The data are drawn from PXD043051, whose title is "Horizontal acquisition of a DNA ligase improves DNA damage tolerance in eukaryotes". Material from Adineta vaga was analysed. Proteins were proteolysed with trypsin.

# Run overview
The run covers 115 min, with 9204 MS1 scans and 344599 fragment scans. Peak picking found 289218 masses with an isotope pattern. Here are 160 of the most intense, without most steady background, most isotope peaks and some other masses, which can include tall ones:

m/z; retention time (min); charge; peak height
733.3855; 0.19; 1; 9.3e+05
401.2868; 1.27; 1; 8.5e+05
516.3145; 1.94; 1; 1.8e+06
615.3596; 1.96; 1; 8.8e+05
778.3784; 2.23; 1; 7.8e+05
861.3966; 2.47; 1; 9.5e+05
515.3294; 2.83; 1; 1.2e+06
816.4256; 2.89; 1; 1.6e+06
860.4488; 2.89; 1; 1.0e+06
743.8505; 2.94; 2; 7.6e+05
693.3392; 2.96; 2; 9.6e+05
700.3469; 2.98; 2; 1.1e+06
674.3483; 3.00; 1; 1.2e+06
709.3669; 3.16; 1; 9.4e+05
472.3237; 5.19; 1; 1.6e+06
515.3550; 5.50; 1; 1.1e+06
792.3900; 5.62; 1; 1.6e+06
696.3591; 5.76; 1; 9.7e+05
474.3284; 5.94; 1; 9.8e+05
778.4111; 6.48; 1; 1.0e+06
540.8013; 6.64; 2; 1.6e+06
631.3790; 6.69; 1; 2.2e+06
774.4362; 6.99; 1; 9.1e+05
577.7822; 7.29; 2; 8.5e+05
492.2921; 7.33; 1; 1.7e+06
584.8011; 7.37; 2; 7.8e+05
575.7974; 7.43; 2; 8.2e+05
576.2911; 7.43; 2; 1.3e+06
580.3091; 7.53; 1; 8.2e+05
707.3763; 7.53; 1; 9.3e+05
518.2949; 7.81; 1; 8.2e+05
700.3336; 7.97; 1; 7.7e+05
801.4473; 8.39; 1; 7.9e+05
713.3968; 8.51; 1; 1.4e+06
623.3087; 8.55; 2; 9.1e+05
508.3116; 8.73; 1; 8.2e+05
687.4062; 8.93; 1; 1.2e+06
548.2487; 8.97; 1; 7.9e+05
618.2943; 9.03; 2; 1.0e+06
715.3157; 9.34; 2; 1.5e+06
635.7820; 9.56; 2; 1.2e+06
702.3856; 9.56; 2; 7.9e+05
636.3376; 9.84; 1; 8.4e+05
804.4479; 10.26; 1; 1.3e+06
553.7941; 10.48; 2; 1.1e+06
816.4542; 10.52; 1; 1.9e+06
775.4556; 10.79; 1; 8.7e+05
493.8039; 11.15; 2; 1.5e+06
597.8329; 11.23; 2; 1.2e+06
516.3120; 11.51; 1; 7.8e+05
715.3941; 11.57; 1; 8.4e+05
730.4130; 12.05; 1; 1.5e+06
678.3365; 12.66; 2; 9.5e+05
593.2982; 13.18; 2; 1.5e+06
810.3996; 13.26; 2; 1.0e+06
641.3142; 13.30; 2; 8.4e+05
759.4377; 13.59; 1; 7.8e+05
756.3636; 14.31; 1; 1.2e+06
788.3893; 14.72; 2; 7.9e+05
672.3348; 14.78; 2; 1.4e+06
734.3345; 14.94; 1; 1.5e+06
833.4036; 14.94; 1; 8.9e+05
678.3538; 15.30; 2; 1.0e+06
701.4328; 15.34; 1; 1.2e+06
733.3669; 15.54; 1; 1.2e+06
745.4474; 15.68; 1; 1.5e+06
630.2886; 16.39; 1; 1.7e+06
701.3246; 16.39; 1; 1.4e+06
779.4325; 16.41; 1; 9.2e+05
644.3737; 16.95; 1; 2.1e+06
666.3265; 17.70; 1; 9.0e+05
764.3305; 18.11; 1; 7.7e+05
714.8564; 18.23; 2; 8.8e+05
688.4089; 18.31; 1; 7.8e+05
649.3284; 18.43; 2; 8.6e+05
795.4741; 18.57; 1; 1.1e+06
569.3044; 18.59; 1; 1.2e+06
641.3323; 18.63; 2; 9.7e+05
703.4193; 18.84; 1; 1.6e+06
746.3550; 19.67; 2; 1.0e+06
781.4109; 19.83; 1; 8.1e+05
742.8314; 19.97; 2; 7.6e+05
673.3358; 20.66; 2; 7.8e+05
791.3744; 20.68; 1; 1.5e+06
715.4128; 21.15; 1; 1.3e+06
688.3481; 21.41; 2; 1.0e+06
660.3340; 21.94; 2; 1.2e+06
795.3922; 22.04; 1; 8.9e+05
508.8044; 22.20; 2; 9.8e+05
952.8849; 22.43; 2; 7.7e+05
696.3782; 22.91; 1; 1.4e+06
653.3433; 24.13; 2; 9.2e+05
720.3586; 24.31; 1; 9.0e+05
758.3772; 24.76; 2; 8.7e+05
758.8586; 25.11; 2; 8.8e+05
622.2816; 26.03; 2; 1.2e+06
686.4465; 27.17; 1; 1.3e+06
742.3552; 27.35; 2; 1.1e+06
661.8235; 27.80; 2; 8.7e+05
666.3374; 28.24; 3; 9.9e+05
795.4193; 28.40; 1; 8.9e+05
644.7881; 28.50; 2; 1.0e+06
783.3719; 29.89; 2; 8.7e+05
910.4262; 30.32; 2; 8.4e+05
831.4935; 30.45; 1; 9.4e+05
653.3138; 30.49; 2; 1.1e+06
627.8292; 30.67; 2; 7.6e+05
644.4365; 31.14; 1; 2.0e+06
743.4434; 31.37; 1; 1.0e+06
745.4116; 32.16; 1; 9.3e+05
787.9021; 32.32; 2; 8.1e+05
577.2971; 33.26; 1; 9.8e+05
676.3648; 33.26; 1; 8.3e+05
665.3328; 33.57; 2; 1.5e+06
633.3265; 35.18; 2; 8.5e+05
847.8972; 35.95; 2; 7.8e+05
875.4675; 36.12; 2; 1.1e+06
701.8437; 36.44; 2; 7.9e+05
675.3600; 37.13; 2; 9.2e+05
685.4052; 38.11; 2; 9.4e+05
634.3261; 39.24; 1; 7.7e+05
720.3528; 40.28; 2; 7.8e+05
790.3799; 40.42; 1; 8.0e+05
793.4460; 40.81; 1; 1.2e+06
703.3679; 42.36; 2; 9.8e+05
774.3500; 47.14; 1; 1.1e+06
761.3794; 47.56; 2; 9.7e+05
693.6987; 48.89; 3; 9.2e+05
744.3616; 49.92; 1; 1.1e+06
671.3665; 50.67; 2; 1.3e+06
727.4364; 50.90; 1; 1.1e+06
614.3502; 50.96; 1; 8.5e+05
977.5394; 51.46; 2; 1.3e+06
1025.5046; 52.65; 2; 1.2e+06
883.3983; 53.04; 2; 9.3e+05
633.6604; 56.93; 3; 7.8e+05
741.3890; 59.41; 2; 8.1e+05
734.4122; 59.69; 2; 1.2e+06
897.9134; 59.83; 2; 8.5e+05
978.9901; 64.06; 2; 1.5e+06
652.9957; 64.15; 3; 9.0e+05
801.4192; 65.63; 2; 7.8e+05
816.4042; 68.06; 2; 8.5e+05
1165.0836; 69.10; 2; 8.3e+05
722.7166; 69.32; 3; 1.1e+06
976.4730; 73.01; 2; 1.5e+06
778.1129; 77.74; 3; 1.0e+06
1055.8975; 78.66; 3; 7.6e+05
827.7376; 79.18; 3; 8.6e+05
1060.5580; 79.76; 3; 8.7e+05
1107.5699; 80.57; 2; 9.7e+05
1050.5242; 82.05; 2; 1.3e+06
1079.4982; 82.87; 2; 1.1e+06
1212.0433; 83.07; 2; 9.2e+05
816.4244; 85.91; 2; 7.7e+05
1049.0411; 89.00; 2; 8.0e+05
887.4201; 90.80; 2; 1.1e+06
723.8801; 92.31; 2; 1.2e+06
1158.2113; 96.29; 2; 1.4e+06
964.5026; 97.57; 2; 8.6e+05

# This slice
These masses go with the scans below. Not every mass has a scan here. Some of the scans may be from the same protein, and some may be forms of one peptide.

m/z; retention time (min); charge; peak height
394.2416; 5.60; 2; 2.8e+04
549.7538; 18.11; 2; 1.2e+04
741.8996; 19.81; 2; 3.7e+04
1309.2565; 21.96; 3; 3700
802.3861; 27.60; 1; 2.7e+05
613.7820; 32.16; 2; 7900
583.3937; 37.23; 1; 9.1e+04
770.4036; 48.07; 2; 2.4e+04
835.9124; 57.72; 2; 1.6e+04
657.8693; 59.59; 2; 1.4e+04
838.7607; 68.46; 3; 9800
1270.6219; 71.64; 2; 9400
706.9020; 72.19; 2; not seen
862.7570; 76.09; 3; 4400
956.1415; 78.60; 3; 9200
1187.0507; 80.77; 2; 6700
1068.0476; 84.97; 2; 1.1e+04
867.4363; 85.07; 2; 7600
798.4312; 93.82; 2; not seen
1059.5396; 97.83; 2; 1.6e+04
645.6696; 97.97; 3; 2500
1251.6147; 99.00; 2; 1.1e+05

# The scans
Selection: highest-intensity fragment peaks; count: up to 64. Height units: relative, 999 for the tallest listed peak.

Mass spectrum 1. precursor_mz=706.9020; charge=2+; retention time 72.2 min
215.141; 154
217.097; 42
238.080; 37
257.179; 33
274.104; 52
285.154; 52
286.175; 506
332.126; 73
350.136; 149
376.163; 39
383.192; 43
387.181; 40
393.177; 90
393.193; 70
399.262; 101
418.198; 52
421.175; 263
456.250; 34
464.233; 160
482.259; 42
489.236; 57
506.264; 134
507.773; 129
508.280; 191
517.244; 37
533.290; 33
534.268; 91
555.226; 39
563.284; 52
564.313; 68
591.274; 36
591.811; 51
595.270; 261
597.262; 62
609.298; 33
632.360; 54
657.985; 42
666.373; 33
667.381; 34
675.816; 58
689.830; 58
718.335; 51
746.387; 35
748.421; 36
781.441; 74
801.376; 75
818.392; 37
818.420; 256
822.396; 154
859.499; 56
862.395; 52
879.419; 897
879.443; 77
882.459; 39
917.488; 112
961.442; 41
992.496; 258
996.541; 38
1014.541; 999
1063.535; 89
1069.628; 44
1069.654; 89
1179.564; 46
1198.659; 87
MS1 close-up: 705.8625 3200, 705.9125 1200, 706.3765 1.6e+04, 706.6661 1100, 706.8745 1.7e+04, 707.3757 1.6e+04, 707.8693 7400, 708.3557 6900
Candidate peptides:
1) TLALPVGEVMLNR | confident, 99%
From: Uncharacterized protein (EDS130_LOCUS36960, A0A815M7E1, Adineta ricciae)
Fragment matches: 533.290: y4 | 632.360: y5 | 818.420: y7 | 917.488: y8 | 1014.541: y9 | 507.773: y9++ | 564.313: y10++ | 1198.659: y11 | 215.141: b2 | 286.175: b3 | 399.262: b4 | 781.441: b8 | 996.541: y9-H2O | 383.192: PVGE internal | 482.259: PVGEV internal
Likely co-fragmented peptide: FSDAIGNIMASMR, charge 2, m/z 706.84; its peaks: 350.136: b3 | 393.193: y3 | 421.175: b4 | 464.233: y4 | 591.274: b6 | 595.270: y5 | 822.396: y7 | 879.419: y8 | 992.496: y9 | 1063.535: y10

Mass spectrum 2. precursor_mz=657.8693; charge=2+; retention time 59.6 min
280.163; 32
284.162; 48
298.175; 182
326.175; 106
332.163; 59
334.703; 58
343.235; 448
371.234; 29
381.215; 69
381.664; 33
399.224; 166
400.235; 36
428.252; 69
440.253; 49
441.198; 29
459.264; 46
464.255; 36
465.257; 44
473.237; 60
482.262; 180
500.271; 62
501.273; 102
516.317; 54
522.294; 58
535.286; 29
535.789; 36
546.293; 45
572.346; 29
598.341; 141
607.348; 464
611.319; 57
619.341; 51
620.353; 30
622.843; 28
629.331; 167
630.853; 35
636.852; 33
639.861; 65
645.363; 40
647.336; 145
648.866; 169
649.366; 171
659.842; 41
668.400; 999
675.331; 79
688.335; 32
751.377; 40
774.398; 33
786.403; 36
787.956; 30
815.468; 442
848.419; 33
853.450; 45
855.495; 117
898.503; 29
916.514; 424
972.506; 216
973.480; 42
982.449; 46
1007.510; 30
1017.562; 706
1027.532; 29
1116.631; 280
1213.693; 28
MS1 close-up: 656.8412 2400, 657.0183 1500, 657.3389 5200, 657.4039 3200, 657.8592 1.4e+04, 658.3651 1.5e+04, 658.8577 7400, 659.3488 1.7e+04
Candidate peptides:
1) TPVTTFPLDPVK | confident, 99%
From: Uncharacterized protein (EDS130_LOCUS36960, A0A815M7E1, Adineta ricciae)
Fragment matches: 343.235: y3 | 668.400: y6 | 334.703: y6++ | 815.468: y7 | 916.514: y8 | 1017.562: y9 | 1116.631: y10 | 1213.693: y11 | 607.348: y11++ | 298.175: b3 | 399.224: b4 | 500.271: b5 | 647.336: b6 | 972.506: b9 | 440.253: y4-H2O | 898.503: y8-H2O | 598.341: y11-H2O++ | 280.163: b3-H2O | 381.215: b4-H2O | 482.262: b5-H2O | 629.331: b6-H2O | 619.341: a6 | 648.866: precursor-H2O++ | 459.264: TFPL internal | 473.237: FPLD internal | 522.294: PLDPV internal | 546.293: PVTTF internal | 649.366: precursor-H2O++ isotope

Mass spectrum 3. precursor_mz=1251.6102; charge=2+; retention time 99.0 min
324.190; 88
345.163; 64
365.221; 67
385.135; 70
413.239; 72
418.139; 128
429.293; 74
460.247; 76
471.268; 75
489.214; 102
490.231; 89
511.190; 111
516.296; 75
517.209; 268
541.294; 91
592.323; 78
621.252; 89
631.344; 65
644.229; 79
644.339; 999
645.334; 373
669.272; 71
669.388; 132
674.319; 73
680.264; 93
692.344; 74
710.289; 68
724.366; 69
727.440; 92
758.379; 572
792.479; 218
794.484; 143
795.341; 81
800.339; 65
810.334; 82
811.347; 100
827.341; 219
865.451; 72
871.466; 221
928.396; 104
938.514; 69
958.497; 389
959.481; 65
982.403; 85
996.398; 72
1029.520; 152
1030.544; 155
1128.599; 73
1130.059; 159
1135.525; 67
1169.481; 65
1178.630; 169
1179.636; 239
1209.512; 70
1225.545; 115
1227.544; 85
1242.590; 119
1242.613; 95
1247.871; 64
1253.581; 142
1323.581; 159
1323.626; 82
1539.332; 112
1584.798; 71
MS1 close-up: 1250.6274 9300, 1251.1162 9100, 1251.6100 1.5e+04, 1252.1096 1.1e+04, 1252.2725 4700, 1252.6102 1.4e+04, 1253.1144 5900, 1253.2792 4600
Candidate peptides:
1) NMGDVYFTALDFVASLNPSSSPR(me) | probable, 85%
From: Histone-lysine N-methyltransferase eggless (EDS130_LOCUS10167, A0A813P8I1, Adineta ricciae)
Fragment matches: 460.247: y4 | 644.339: y6 | 758.379: y7 | 871.466: y8 | 958.497: y9 | 1128.599: y11 | 418.139: b4 | 517.209: b5 | 680.264: b6 | 827.341: b7 | 928.396: b8 | 1227.544: b11 | 982.403: b9-NH3 | 1209.512: b11-H2O | 489.214: a5 | 1242.590: precursor-H2O++

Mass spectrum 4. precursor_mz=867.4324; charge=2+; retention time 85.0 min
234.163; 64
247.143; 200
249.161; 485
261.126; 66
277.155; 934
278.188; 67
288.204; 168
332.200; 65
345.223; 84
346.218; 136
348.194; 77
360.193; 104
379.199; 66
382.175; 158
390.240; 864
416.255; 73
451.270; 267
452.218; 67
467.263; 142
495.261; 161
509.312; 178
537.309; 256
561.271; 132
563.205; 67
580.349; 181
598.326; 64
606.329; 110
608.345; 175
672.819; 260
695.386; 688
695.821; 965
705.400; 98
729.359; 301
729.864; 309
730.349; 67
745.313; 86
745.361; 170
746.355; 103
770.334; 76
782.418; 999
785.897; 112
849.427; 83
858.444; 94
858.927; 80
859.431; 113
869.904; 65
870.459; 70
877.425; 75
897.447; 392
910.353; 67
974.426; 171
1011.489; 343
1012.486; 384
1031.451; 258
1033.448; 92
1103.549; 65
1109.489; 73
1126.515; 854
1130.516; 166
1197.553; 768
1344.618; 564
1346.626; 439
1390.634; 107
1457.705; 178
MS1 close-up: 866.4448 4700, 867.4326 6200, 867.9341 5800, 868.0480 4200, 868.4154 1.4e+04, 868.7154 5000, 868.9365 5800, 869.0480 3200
Candidate peptides:
1) YLIFADNDSPFYLR | confident, 99%
From: Histone-lysine N-methyltransferase eggless (EDS130_LOCUS10167, A0A813P8I1, Adineta ricciae)
Fragment matches: 288.204: y2 | 451.270: y3 | 695.386: y5 | 782.418: y6 | 897.447: y7 | 1011.489: y8 | 1126.515: y9 | 1197.553: y10 | 1344.618: y11 | 672.819: y11++ | 1457.705: y12 | 729.359: y12++ | 785.897: y13++ | 277.155: b2 | 390.240: b3 | 537.309: b4 | 608.345: b5 | 1109.489: y9-NH3 | 249.161: a2 | 509.312: a4 | 580.349: a5 | 858.927: precursor-NH3++ | 332.200: IFA internal | 729.864: y12++ isotope | 859.431: precursor-NH3++ isotope | 1012.486: y8 isotope

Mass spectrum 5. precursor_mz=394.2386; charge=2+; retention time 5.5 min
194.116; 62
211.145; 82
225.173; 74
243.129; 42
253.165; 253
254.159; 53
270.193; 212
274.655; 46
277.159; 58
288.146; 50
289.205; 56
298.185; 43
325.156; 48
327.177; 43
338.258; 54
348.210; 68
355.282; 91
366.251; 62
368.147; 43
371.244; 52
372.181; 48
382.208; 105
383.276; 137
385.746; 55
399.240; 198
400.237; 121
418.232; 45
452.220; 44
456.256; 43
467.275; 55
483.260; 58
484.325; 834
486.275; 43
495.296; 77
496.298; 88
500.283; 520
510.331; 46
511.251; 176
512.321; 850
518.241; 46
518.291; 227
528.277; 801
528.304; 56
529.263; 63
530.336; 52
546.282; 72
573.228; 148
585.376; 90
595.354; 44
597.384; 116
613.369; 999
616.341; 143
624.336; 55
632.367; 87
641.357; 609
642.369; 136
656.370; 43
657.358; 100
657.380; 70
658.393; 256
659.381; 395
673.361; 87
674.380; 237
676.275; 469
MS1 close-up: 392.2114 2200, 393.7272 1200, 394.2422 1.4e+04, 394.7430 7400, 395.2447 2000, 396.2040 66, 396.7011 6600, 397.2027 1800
Candidate peptides: not identified

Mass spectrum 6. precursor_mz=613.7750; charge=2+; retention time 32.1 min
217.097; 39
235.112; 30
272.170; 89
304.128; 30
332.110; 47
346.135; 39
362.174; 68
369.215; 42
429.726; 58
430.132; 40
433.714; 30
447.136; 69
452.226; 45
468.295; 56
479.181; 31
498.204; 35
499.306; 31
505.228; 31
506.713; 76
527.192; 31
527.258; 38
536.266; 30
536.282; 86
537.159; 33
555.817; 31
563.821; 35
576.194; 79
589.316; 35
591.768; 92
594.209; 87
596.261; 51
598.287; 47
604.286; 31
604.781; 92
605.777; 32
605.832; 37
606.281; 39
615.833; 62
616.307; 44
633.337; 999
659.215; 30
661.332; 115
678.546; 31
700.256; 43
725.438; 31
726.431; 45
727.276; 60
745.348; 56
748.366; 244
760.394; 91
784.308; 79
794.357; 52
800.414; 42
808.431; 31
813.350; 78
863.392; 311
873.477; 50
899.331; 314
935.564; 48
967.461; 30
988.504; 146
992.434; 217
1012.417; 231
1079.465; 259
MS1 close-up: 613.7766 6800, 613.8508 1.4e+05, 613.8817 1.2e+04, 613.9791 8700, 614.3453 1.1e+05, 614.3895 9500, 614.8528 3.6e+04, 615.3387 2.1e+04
Candidate peptides:
1) FSEDDPYTPR | confident, 99%
From: Uncharacterized protein (EDS130_LOCUS36960, A0A815M7E1, Adineta ricciae)
Fragment matches: 272.170: y2 | 536.282: y4 | 633.337: y5 | 748.366: y6 | 863.392: y7 | 992.434: y8 | 1079.465: y9 | 235.112: b2 | 479.181: b4 | 594.209: b5 | 616.307: y5-NH3 | 217.097: b2-H2O | 346.135: b3-H2O | 576.194: b5-H2O | 332.110: SED internal | 362.174: PYT internal | 447.136: SEDD internal

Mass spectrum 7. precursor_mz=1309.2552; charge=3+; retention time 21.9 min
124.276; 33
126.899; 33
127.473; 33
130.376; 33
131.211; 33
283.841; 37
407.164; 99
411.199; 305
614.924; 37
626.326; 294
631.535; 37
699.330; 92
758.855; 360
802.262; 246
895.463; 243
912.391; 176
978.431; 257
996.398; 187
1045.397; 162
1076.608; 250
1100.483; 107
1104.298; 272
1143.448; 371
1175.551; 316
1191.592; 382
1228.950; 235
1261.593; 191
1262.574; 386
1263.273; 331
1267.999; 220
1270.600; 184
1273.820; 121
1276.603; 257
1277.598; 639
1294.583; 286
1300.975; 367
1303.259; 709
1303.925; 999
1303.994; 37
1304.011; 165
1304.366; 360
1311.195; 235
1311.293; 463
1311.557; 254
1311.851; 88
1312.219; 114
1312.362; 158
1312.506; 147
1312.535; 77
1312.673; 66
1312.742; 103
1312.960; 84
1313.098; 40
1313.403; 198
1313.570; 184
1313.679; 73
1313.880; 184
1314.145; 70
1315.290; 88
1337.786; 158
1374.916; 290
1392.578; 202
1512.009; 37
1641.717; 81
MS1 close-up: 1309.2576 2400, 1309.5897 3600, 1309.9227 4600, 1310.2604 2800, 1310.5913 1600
Candidate peptides: no reliable match

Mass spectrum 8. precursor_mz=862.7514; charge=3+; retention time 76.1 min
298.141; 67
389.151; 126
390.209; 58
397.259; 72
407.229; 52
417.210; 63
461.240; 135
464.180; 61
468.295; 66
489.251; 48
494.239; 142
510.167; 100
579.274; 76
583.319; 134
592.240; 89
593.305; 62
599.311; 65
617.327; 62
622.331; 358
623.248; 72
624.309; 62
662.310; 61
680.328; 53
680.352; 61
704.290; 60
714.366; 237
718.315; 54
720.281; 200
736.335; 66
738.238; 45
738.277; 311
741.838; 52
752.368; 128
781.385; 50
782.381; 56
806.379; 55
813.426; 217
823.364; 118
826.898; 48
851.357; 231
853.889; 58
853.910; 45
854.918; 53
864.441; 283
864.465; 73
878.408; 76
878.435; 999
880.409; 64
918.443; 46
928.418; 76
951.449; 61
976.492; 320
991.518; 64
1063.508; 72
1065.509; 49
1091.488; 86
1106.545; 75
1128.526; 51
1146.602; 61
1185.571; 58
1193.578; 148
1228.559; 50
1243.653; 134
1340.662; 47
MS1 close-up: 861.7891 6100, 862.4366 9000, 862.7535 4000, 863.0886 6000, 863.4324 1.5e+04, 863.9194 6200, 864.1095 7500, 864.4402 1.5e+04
Candidate peptides:
1) AFLEYQQANYDPGIFVM(ox)DAHLK | confident, 98%
From: Histone-lysine N-methyltransferase eggless (EDS130_LOCUS10167, A0A813P8I1, Adineta ricciae)
Fragment matches: 397.259: y3 | 468.295: y4 | 583.319: y5 | 976.492: y8 | 1146.602: y10 | 1243.653: y11 | 622.331: y11++ | 853.910: y15++ | 1063.508: y18++ | 461.240: b4 | 624.309: b5 | 752.368: b6 | 880.409: b7 | 951.449: b8 | 1065.509: b9 | 1228.559: b10 | 1340.662: y12-H2O | 464.180: ANYD internal

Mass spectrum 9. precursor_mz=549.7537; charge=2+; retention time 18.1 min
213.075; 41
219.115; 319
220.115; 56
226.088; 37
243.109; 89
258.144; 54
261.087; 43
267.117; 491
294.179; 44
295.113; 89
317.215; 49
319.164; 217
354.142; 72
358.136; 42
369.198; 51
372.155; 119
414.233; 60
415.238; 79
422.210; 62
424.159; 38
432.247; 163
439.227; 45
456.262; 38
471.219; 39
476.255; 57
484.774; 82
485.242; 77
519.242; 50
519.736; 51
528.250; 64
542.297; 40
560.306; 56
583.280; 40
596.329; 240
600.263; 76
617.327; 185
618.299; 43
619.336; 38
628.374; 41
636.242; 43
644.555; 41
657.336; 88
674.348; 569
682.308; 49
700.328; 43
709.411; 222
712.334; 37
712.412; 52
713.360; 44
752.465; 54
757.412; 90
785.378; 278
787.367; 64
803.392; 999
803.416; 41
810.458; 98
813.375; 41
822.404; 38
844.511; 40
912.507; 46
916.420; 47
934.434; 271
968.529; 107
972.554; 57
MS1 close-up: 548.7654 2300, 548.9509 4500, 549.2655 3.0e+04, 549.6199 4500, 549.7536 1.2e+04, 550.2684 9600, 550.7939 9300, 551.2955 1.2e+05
Candidate peptides: unknown

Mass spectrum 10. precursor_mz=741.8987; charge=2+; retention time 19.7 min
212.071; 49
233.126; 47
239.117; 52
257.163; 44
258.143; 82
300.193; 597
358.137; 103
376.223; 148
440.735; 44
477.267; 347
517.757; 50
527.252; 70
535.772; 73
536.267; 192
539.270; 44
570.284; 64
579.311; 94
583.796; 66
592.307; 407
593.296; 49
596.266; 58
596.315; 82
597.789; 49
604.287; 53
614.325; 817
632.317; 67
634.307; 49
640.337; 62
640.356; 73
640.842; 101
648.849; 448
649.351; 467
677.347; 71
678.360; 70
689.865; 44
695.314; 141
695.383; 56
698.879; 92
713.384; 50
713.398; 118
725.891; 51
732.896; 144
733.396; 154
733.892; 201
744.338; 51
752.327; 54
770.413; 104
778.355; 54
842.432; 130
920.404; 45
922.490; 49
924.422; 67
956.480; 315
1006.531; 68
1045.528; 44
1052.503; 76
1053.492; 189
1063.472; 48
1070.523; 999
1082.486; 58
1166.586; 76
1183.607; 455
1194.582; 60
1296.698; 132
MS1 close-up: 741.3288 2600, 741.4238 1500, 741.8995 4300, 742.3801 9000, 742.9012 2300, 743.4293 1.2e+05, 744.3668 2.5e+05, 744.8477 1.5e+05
Candidate peptides:
1) SVLINNEVHTTQK | confident, 99%
From: Uncharacterized protein (XAT740_LOCUS21704, A0A814TPK8, Adineta ricciae)
Fragment matches: 376.223: y3 | 477.267: y4 | 614.325: y5 | 713.398: y6 | 842.432: y7 | 956.480: y8 | 1070.523: y9 | 1183.607: y10 | 592.307: y10++ | 1296.698: y11 | 648.849: y11++ | 300.193: b3 | 770.413: b7 | 1006.531: b9 | 258.143: y2-NH3 | 596.315: y5-H2O | 695.383: y6-H2O | 1052.503: y9-H2O | 1053.492: y9-NH3 | 527.252: y9-NH3++ | 1166.586: y10-NH3 | 583.796: y10-NH3++ | 640.337: y11-NH3++ | 689.865: y12-NH3++ | 732.896: precursor-H2O++ | 358.137: NNE internal | 649.351: y11++ isotope | 733.396: precursor-H2O++ isotope | 733.892: precursor-H2O++ 2nd isotope

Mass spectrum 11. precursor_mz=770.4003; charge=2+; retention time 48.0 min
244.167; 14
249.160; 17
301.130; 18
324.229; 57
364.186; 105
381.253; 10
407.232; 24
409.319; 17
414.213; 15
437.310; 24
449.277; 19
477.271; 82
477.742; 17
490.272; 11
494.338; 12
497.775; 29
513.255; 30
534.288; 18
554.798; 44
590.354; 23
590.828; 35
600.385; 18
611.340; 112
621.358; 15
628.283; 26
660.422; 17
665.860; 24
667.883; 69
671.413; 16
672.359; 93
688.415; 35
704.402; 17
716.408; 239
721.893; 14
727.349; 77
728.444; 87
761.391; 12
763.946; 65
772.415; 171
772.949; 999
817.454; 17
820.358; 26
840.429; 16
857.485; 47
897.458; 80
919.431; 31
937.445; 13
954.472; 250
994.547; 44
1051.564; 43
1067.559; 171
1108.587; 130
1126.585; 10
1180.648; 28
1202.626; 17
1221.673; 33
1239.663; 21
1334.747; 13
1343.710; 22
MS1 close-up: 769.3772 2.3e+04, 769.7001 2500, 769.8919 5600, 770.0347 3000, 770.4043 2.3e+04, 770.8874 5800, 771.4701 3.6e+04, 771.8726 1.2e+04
Candidate peptides:
1) HYIENYVLTYPK | probable, 90%
From: Histone-lysine N-methyltransferase eggless (EDS130_LOCUS10167, A0A813P8I1, Adineta ricciae)
Fragment matches: 244.167: y2 | 407.232: y3 | 621.358: y5 | 1126.585: y9 | 1239.663: y10 | 301.130: b2 | 414.213: b3 | 820.358: b6 | 919.431: b7 | 490.272: y4-H2O | 1108.587: y9-H2O | 554.798: y9-H2O++ | 1221.673: y10-H2O | 611.340: y10-H2O++ | 761.391: precursor-H2O++

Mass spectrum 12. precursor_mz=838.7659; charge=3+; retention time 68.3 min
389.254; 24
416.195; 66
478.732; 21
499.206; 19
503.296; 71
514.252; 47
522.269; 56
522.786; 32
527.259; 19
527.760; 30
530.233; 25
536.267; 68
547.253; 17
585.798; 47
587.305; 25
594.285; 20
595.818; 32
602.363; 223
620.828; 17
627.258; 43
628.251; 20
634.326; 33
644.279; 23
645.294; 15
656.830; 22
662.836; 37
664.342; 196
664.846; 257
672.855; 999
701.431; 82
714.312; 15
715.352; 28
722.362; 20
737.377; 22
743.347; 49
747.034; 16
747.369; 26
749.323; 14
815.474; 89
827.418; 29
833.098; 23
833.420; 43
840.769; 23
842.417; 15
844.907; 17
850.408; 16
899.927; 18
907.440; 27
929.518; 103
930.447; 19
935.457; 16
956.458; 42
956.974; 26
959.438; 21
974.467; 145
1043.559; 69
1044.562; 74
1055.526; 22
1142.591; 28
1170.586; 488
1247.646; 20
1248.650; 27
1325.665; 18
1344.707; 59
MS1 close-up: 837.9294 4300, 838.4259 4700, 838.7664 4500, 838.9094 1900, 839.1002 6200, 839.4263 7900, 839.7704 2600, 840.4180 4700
Candidate peptides:
1) VIMAMPYDTPVPGVNNNVVNTLR | possible, 40%
Fragment matches: 389.254: y3 | 503.296: y4 | 602.363: y5 | 701.431: y6 | 815.474: y7 | 929.518: y8 | 1043.559: y9 | 833.098: precursor-NH3+++ | 1044.562: y9 isotope

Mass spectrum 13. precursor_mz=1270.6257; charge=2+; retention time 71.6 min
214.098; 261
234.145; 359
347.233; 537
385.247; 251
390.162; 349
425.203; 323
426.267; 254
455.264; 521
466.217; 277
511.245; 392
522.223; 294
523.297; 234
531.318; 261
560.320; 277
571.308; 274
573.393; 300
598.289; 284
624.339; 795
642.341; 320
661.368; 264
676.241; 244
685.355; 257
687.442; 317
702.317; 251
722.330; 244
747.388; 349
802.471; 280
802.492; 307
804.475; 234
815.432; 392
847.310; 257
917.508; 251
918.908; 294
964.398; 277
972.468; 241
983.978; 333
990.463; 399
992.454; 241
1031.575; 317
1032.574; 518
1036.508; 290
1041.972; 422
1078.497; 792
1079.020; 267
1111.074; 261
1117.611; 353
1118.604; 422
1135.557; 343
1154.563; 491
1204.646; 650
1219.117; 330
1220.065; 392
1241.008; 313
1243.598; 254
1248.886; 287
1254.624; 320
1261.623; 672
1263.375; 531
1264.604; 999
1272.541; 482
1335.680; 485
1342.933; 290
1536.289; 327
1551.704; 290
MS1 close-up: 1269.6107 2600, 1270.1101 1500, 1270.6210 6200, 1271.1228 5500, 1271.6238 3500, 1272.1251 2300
Candidate peptides: no reliable match

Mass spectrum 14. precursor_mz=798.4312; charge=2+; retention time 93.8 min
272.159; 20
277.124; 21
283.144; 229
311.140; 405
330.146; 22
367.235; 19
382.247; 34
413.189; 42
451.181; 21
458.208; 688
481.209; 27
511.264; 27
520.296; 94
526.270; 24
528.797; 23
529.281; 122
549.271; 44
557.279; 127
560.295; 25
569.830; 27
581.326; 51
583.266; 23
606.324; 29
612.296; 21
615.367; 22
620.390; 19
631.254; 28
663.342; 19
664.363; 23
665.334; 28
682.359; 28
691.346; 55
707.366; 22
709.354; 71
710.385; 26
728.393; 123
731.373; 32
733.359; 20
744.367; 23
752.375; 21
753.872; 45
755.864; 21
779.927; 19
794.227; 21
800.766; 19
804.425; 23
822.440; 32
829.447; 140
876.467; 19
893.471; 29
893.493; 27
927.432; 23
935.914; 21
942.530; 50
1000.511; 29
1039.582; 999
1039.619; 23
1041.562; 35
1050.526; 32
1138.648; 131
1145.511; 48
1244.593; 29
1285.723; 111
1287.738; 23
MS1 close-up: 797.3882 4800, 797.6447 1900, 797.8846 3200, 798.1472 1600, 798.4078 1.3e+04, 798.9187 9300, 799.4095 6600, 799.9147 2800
Candidate peptides:
1) FYFVPLTFSYLAK | confident, 99%
From: Uncharacterized protein (EDS130_LOCUS36960, A0A815M7E1, Adineta ricciae)
Fragment matches: 581.326: y5 | 728.393: y6 | 829.447: y7 | 942.530: y8 | 1039.582: y9 | 520.296: y9++ | 1138.648: y10 | 569.830: y10++ | 1285.723: y11 | 311.140: b2 | 458.208: b3 | 557.279: b4 | 710.385: y6-H2O | 283.144: a2 | 529.281: a4 | 709.354: PLTFSY internal

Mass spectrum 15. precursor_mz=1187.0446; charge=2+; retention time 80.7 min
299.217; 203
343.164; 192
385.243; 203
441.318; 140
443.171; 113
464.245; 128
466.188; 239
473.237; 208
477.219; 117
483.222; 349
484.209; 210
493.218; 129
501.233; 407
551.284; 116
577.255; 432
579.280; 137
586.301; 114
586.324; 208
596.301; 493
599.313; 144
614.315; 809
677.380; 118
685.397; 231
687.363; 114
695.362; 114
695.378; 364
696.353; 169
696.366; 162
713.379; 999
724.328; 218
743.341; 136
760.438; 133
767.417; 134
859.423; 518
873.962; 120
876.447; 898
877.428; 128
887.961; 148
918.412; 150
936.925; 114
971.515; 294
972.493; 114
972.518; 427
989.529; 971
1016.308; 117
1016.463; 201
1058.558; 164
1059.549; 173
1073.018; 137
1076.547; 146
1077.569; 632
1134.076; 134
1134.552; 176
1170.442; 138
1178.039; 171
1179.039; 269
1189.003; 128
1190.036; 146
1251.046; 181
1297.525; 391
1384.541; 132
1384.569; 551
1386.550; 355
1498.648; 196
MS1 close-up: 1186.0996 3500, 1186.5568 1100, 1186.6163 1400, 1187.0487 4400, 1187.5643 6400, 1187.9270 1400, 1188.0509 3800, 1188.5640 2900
Candidate peptides:
1) NDLGTIVYISPC(cam)GQMFTDADR | probable, 90%
From: Histone-lysine N-methyltransferase eggless (EDS130_LOCUS10167, A0A813P8I1, Adineta ricciae)
Fragment matches: 577.255: y5 | 724.328: y6 | 1297.525: y11 | 1384.569: y12 | 936.925: y16++ | 343.164: b3 | 501.233: b5 | 614.315: b6 | 713.379: b7 | 876.447: b8 | 989.529: b9 | 1076.547: b10 | 483.222: b5-H2O | 484.209: b5-NH3 | 596.301: b6-H2O | 695.378: b7-H2O | 696.353: b7-NH3 | 859.423: b8-NH3 | 971.515: b9-H2O | 972.493: b9-NH3 | 1058.558: b10-H2O | 1059.549: b10-NH3 | 473.237: a5 | 1178.039: precursor-H2O++ | 385.243: LGTI internal | 443.171: PC(cam)GQ internal

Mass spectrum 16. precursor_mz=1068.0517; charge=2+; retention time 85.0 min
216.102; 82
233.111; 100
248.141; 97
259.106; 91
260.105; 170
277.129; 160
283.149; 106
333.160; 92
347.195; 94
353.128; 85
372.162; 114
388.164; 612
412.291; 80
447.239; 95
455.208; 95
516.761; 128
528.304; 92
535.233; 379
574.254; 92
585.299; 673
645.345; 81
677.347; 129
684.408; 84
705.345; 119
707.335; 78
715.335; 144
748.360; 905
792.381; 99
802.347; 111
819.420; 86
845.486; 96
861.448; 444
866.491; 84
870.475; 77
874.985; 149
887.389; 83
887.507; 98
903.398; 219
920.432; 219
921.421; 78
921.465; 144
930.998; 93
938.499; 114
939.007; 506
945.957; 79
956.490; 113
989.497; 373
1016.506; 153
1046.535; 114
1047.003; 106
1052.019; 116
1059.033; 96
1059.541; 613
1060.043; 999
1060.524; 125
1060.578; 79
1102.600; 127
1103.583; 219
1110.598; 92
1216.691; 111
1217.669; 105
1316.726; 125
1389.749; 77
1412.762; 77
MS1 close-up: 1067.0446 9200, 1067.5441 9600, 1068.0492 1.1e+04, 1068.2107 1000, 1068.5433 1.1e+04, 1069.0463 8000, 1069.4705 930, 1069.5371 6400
Candidate peptides:
1) C(cam)VQFGLNTLLQIYHTAEK | confident, 99%
From: Histone-lysine N-methyltransferase eggless (EDS130_LOCUS10167, A0A813P8I1, Adineta ricciae)
Fragment matches: 347.195: y3 | 585.299: y5 | 748.360: y6 | 861.448: y7 | 989.497: y8 | 1102.600: y9 | 1316.726: y11 | 938.499: y16++ | 260.105: b2 | 388.164: b3 | 535.233: b4 | 705.345: b6 | 920.432: b8 | 1412.762: y12-H2O | 574.254: b5-H2O | 802.347: b7-NH3 | 903.398: b8-NH3 | 1016.506: b9-NH3 | 921.465: b16-H2O++ | 677.347: a6 | 1059.033: precursor-H2O++ | 1059.541: precursor-NH3++ | 1060.043: precursor-NH3++ isotope

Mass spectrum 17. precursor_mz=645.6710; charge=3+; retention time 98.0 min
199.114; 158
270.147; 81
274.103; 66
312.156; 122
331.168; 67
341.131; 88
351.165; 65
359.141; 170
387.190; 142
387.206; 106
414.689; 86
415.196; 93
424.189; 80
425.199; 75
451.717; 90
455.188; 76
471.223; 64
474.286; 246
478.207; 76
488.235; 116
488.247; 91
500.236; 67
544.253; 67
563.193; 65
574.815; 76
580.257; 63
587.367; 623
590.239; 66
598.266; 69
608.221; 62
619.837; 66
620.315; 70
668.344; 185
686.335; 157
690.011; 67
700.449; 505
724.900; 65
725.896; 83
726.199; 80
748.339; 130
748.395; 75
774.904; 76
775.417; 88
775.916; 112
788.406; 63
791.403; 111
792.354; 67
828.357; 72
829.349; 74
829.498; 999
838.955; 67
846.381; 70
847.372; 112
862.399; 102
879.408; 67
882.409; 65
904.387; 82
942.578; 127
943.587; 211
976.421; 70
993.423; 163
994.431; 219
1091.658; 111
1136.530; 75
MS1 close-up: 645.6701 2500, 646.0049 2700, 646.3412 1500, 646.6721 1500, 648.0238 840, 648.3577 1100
Candidate peptides: not identified

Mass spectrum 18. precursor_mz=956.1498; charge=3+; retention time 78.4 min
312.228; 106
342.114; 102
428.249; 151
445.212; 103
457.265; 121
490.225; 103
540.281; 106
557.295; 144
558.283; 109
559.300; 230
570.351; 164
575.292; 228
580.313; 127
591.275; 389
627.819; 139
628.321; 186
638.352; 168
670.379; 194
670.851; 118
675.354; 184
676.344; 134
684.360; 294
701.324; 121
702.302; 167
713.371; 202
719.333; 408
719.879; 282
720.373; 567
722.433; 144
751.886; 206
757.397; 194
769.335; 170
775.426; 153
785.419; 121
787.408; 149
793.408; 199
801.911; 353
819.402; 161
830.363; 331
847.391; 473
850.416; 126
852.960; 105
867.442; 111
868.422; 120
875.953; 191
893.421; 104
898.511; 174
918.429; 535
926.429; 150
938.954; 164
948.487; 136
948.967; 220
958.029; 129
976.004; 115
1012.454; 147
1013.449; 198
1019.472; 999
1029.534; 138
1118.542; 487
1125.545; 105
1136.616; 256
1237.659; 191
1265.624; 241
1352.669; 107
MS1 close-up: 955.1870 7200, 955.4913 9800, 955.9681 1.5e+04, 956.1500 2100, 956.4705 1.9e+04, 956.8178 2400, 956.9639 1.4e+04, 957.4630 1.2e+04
Candidate peptides:
1) VLVYNPSHGWTLAYFVTAQQTNDNK | confident, 99%
From: a variant or close relative of Histone-lysine N-methyltransferase eggless (EDS130_LOCUS10167, A0A813P8I1, Adineta ricciae)
Fragment matches: 490.225: y4 | 591.275: y5 | 719.333: y6 | 847.391: y7 | 918.429: y8 | 1019.472: y9 | 1118.542: y10 | 1265.624: y11 | 312.228: b3 | 627.819: b11++ | 684.360: b12++ | 719.879: b13++ | 701.324: y6-H2O | 702.302: y6-NH3 | 830.363: y7-NH3 | 675.354: b12-H2O++ | 628.321: b11++ isotope

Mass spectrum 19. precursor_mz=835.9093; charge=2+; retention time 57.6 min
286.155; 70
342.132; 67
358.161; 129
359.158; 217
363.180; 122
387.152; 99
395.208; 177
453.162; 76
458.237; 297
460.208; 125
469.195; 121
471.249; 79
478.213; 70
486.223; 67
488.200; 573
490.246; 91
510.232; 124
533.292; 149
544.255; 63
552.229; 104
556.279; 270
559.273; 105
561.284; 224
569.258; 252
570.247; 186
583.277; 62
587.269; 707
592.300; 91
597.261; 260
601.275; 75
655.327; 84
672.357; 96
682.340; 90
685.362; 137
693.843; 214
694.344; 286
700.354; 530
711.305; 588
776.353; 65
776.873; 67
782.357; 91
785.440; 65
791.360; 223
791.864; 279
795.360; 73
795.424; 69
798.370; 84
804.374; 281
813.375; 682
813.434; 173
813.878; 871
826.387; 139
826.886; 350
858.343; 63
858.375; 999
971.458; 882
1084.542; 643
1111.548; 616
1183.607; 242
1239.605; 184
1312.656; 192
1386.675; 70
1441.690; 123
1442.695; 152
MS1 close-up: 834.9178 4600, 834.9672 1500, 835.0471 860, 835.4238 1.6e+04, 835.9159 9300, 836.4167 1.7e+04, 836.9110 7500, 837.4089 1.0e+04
Candidate peptides:
1) TQEEVILFNSDGYR | confident, 99%
From: Microbial-type PARG catalytic domain-containing protein (IZO911_LOCUS10978, A0A813XXE2, Adineta steineri)
Fragment matches: 395.208: y3 | 510.232: y4 | 597.261: y5 | 711.305: y6 | 858.375: y7 | 971.458: y8 | 1084.542: y9 | 1183.607: y10 | 592.300: y10++ | 1312.656: y11 | 1441.690: y12 | 359.158: b3 | 488.200: b4 | 587.269: b5 | 700.354: b6 | 813.434: b7 | 776.873: y13-NH3++ | 342.132: b3-NH3 | 569.258: b5-H2O | 570.247: b5-NH3 | 682.340: b6-H2O | 795.424: b7-H2O | 559.273: a5 | 672.357: a6 | 785.440: a7 | 826.886: precursor-H2O++ | 358.161: EEV internal | 387.152: QEE internal | 471.249: EEVI internal | 486.223: QEEV internal | 1442.695: y12 isotope

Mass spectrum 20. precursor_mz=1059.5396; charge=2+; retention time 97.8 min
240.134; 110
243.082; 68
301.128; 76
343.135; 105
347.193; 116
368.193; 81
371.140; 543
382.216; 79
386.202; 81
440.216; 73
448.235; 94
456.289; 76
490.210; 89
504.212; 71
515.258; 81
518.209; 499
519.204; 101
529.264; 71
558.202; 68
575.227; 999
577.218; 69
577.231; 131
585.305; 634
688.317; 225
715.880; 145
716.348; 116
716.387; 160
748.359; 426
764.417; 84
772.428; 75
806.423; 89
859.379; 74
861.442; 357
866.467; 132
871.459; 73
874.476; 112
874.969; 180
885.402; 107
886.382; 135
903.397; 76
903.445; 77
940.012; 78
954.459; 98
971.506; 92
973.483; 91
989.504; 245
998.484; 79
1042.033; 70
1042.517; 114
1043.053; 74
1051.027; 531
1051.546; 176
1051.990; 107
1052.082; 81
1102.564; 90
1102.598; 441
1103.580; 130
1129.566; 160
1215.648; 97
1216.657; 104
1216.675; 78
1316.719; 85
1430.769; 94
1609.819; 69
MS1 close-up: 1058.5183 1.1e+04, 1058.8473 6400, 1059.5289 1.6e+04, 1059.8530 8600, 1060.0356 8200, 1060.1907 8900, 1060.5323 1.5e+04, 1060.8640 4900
Relative to scan 16, the neutral mass is about 17.02 Da lighter. Recurring here: scan 16's y3, y5, y6, y7, y8, y9 and y11. Shifted by that mass: that scan's b2 to 243.082, b3 to 371.140, b4 to 518.209, b6 to 688.317, b8 to 903.397.
Candidate peptides:
1) C(pyrocam)VQFGLNTLLQIYHTAEK | likely, 75%
From: Histone-lysine N-methyltransferase eggless (EDS130_LOCUS10167, A0A813P8I1, Adineta ricciae), if the peptide is right
Fragment matches: 347.193: y3 | 448.235: y4 | 585.305: y5 | 748.359: y6 | 861.442: y7 | 989.504: y8 | 1102.598: y9 | 1316.719: y11 | 1430.769: y12 | 715.880: y12++ | 772.428: y13++ | 874.476: y15++ | 243.082: b2 | 371.140: b3 | 518.209: b4 | 575.227: b5 | 688.317: b6 | 903.397: b8 | 1129.566: b10 | 971.506: y8-H2O | 558.202: b5-NH3 | 885.402: b8-H2O | 886.382: b8-NH3 | 998.484: b9-H2O | 490.210: a4 | 1051.027: precursor-NH3++ | 301.128: YH internal | 386.202: GLNT internal | 515.258: IYHT internal | 716.387: y12++ isotope

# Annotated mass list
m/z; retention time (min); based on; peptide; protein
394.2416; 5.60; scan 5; not assigned; -
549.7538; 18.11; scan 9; not assigned; -
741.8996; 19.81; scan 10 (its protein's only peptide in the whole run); SVLINNEVHTTQK; Uncharacterized protein (A0A814TPK8) (rests on one peptide)
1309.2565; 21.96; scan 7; not assigned; -
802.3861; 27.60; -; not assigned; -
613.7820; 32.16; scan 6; FSEDDPYTPR; Uncharacterized protein (A0A815M7E1)
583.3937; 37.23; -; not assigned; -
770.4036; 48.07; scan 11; HYIENYVLTYPK; Histone-lysine N-methyltransferase eggless (A0A813P8I1)
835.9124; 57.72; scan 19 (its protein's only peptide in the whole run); TQEEVILFNSDGYR; Microbial-type PARG catalytic domain-containing protein (A0A813XXE2) (rests on one peptide)
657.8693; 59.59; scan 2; TPVTTFPLDPVK; Uncharacterized protein (A0A815M7E1)
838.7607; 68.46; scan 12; VIMAMPYDTPVPGVNNNVVNTLR (only a guess); -
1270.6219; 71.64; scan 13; not assigned; -
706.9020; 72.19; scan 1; TLALPVGEVMLNR; Uncharacterized protein (A0A815M7E1)
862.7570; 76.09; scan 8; AFLEYQQANYDPGIFVM(ox)DAHLK; Histone-lysine N-methyltransferase eggless (A0A813P8I1)
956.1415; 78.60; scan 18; VLVYNPSHGWTLAYFVTAQQTNDNK; a variant or close relative of Histone-lysine N-methyltransferase eggless (A0A813P8I1)
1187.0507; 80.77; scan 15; NDLGTIVYISPC(cam)GQMFTDADR; Histone-lysine N-methyltransferase eggless (A0A813P8I1)
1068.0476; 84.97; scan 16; C(cam)VQFGLNTLLQIYHTAEK; Histone-lysine N-methyltransferase eggless (A0A813P8I1)
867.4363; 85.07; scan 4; YLIFADNDSPFYLR; Histone-lysine N-methyltransferase eggless (A0A813P8I1)
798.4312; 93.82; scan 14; FYFVPLTFSYLAK; Uncharacterized protein (A0A815M7E1)
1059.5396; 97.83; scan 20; C(pyrocam)VQFGLNTLLQIYHTAEK (uncertain); Histone-lysine N-methyltransferase eggless (A0A813P8I1), if the peptide is right
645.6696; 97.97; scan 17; not assigned; -
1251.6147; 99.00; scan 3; NMGDVYFTALDFVASLNPSSSPR(me); Histone-lysine N-methyltransferase eggless (A0A813P8I1)

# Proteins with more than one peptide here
- Scans 1, 2, 6 and 14: 4 peptides of Uncharacterized protein (EDS130_LOCUS36960, A0A815M7E1, Adineta ricciae). These scans cover residues 346-355, 514-526, 568-580 and 822-833 of its 1200 residues.
- Scans 3, 4, 8, 11, 15, 16 and 18: 7 peptides of Histone-lysine N-methyltransferase eggless (EDS130_LOCUS10167, A0A813P8I1, Adineta ricciae) or of its close relatives. Scan 20 may belong here too.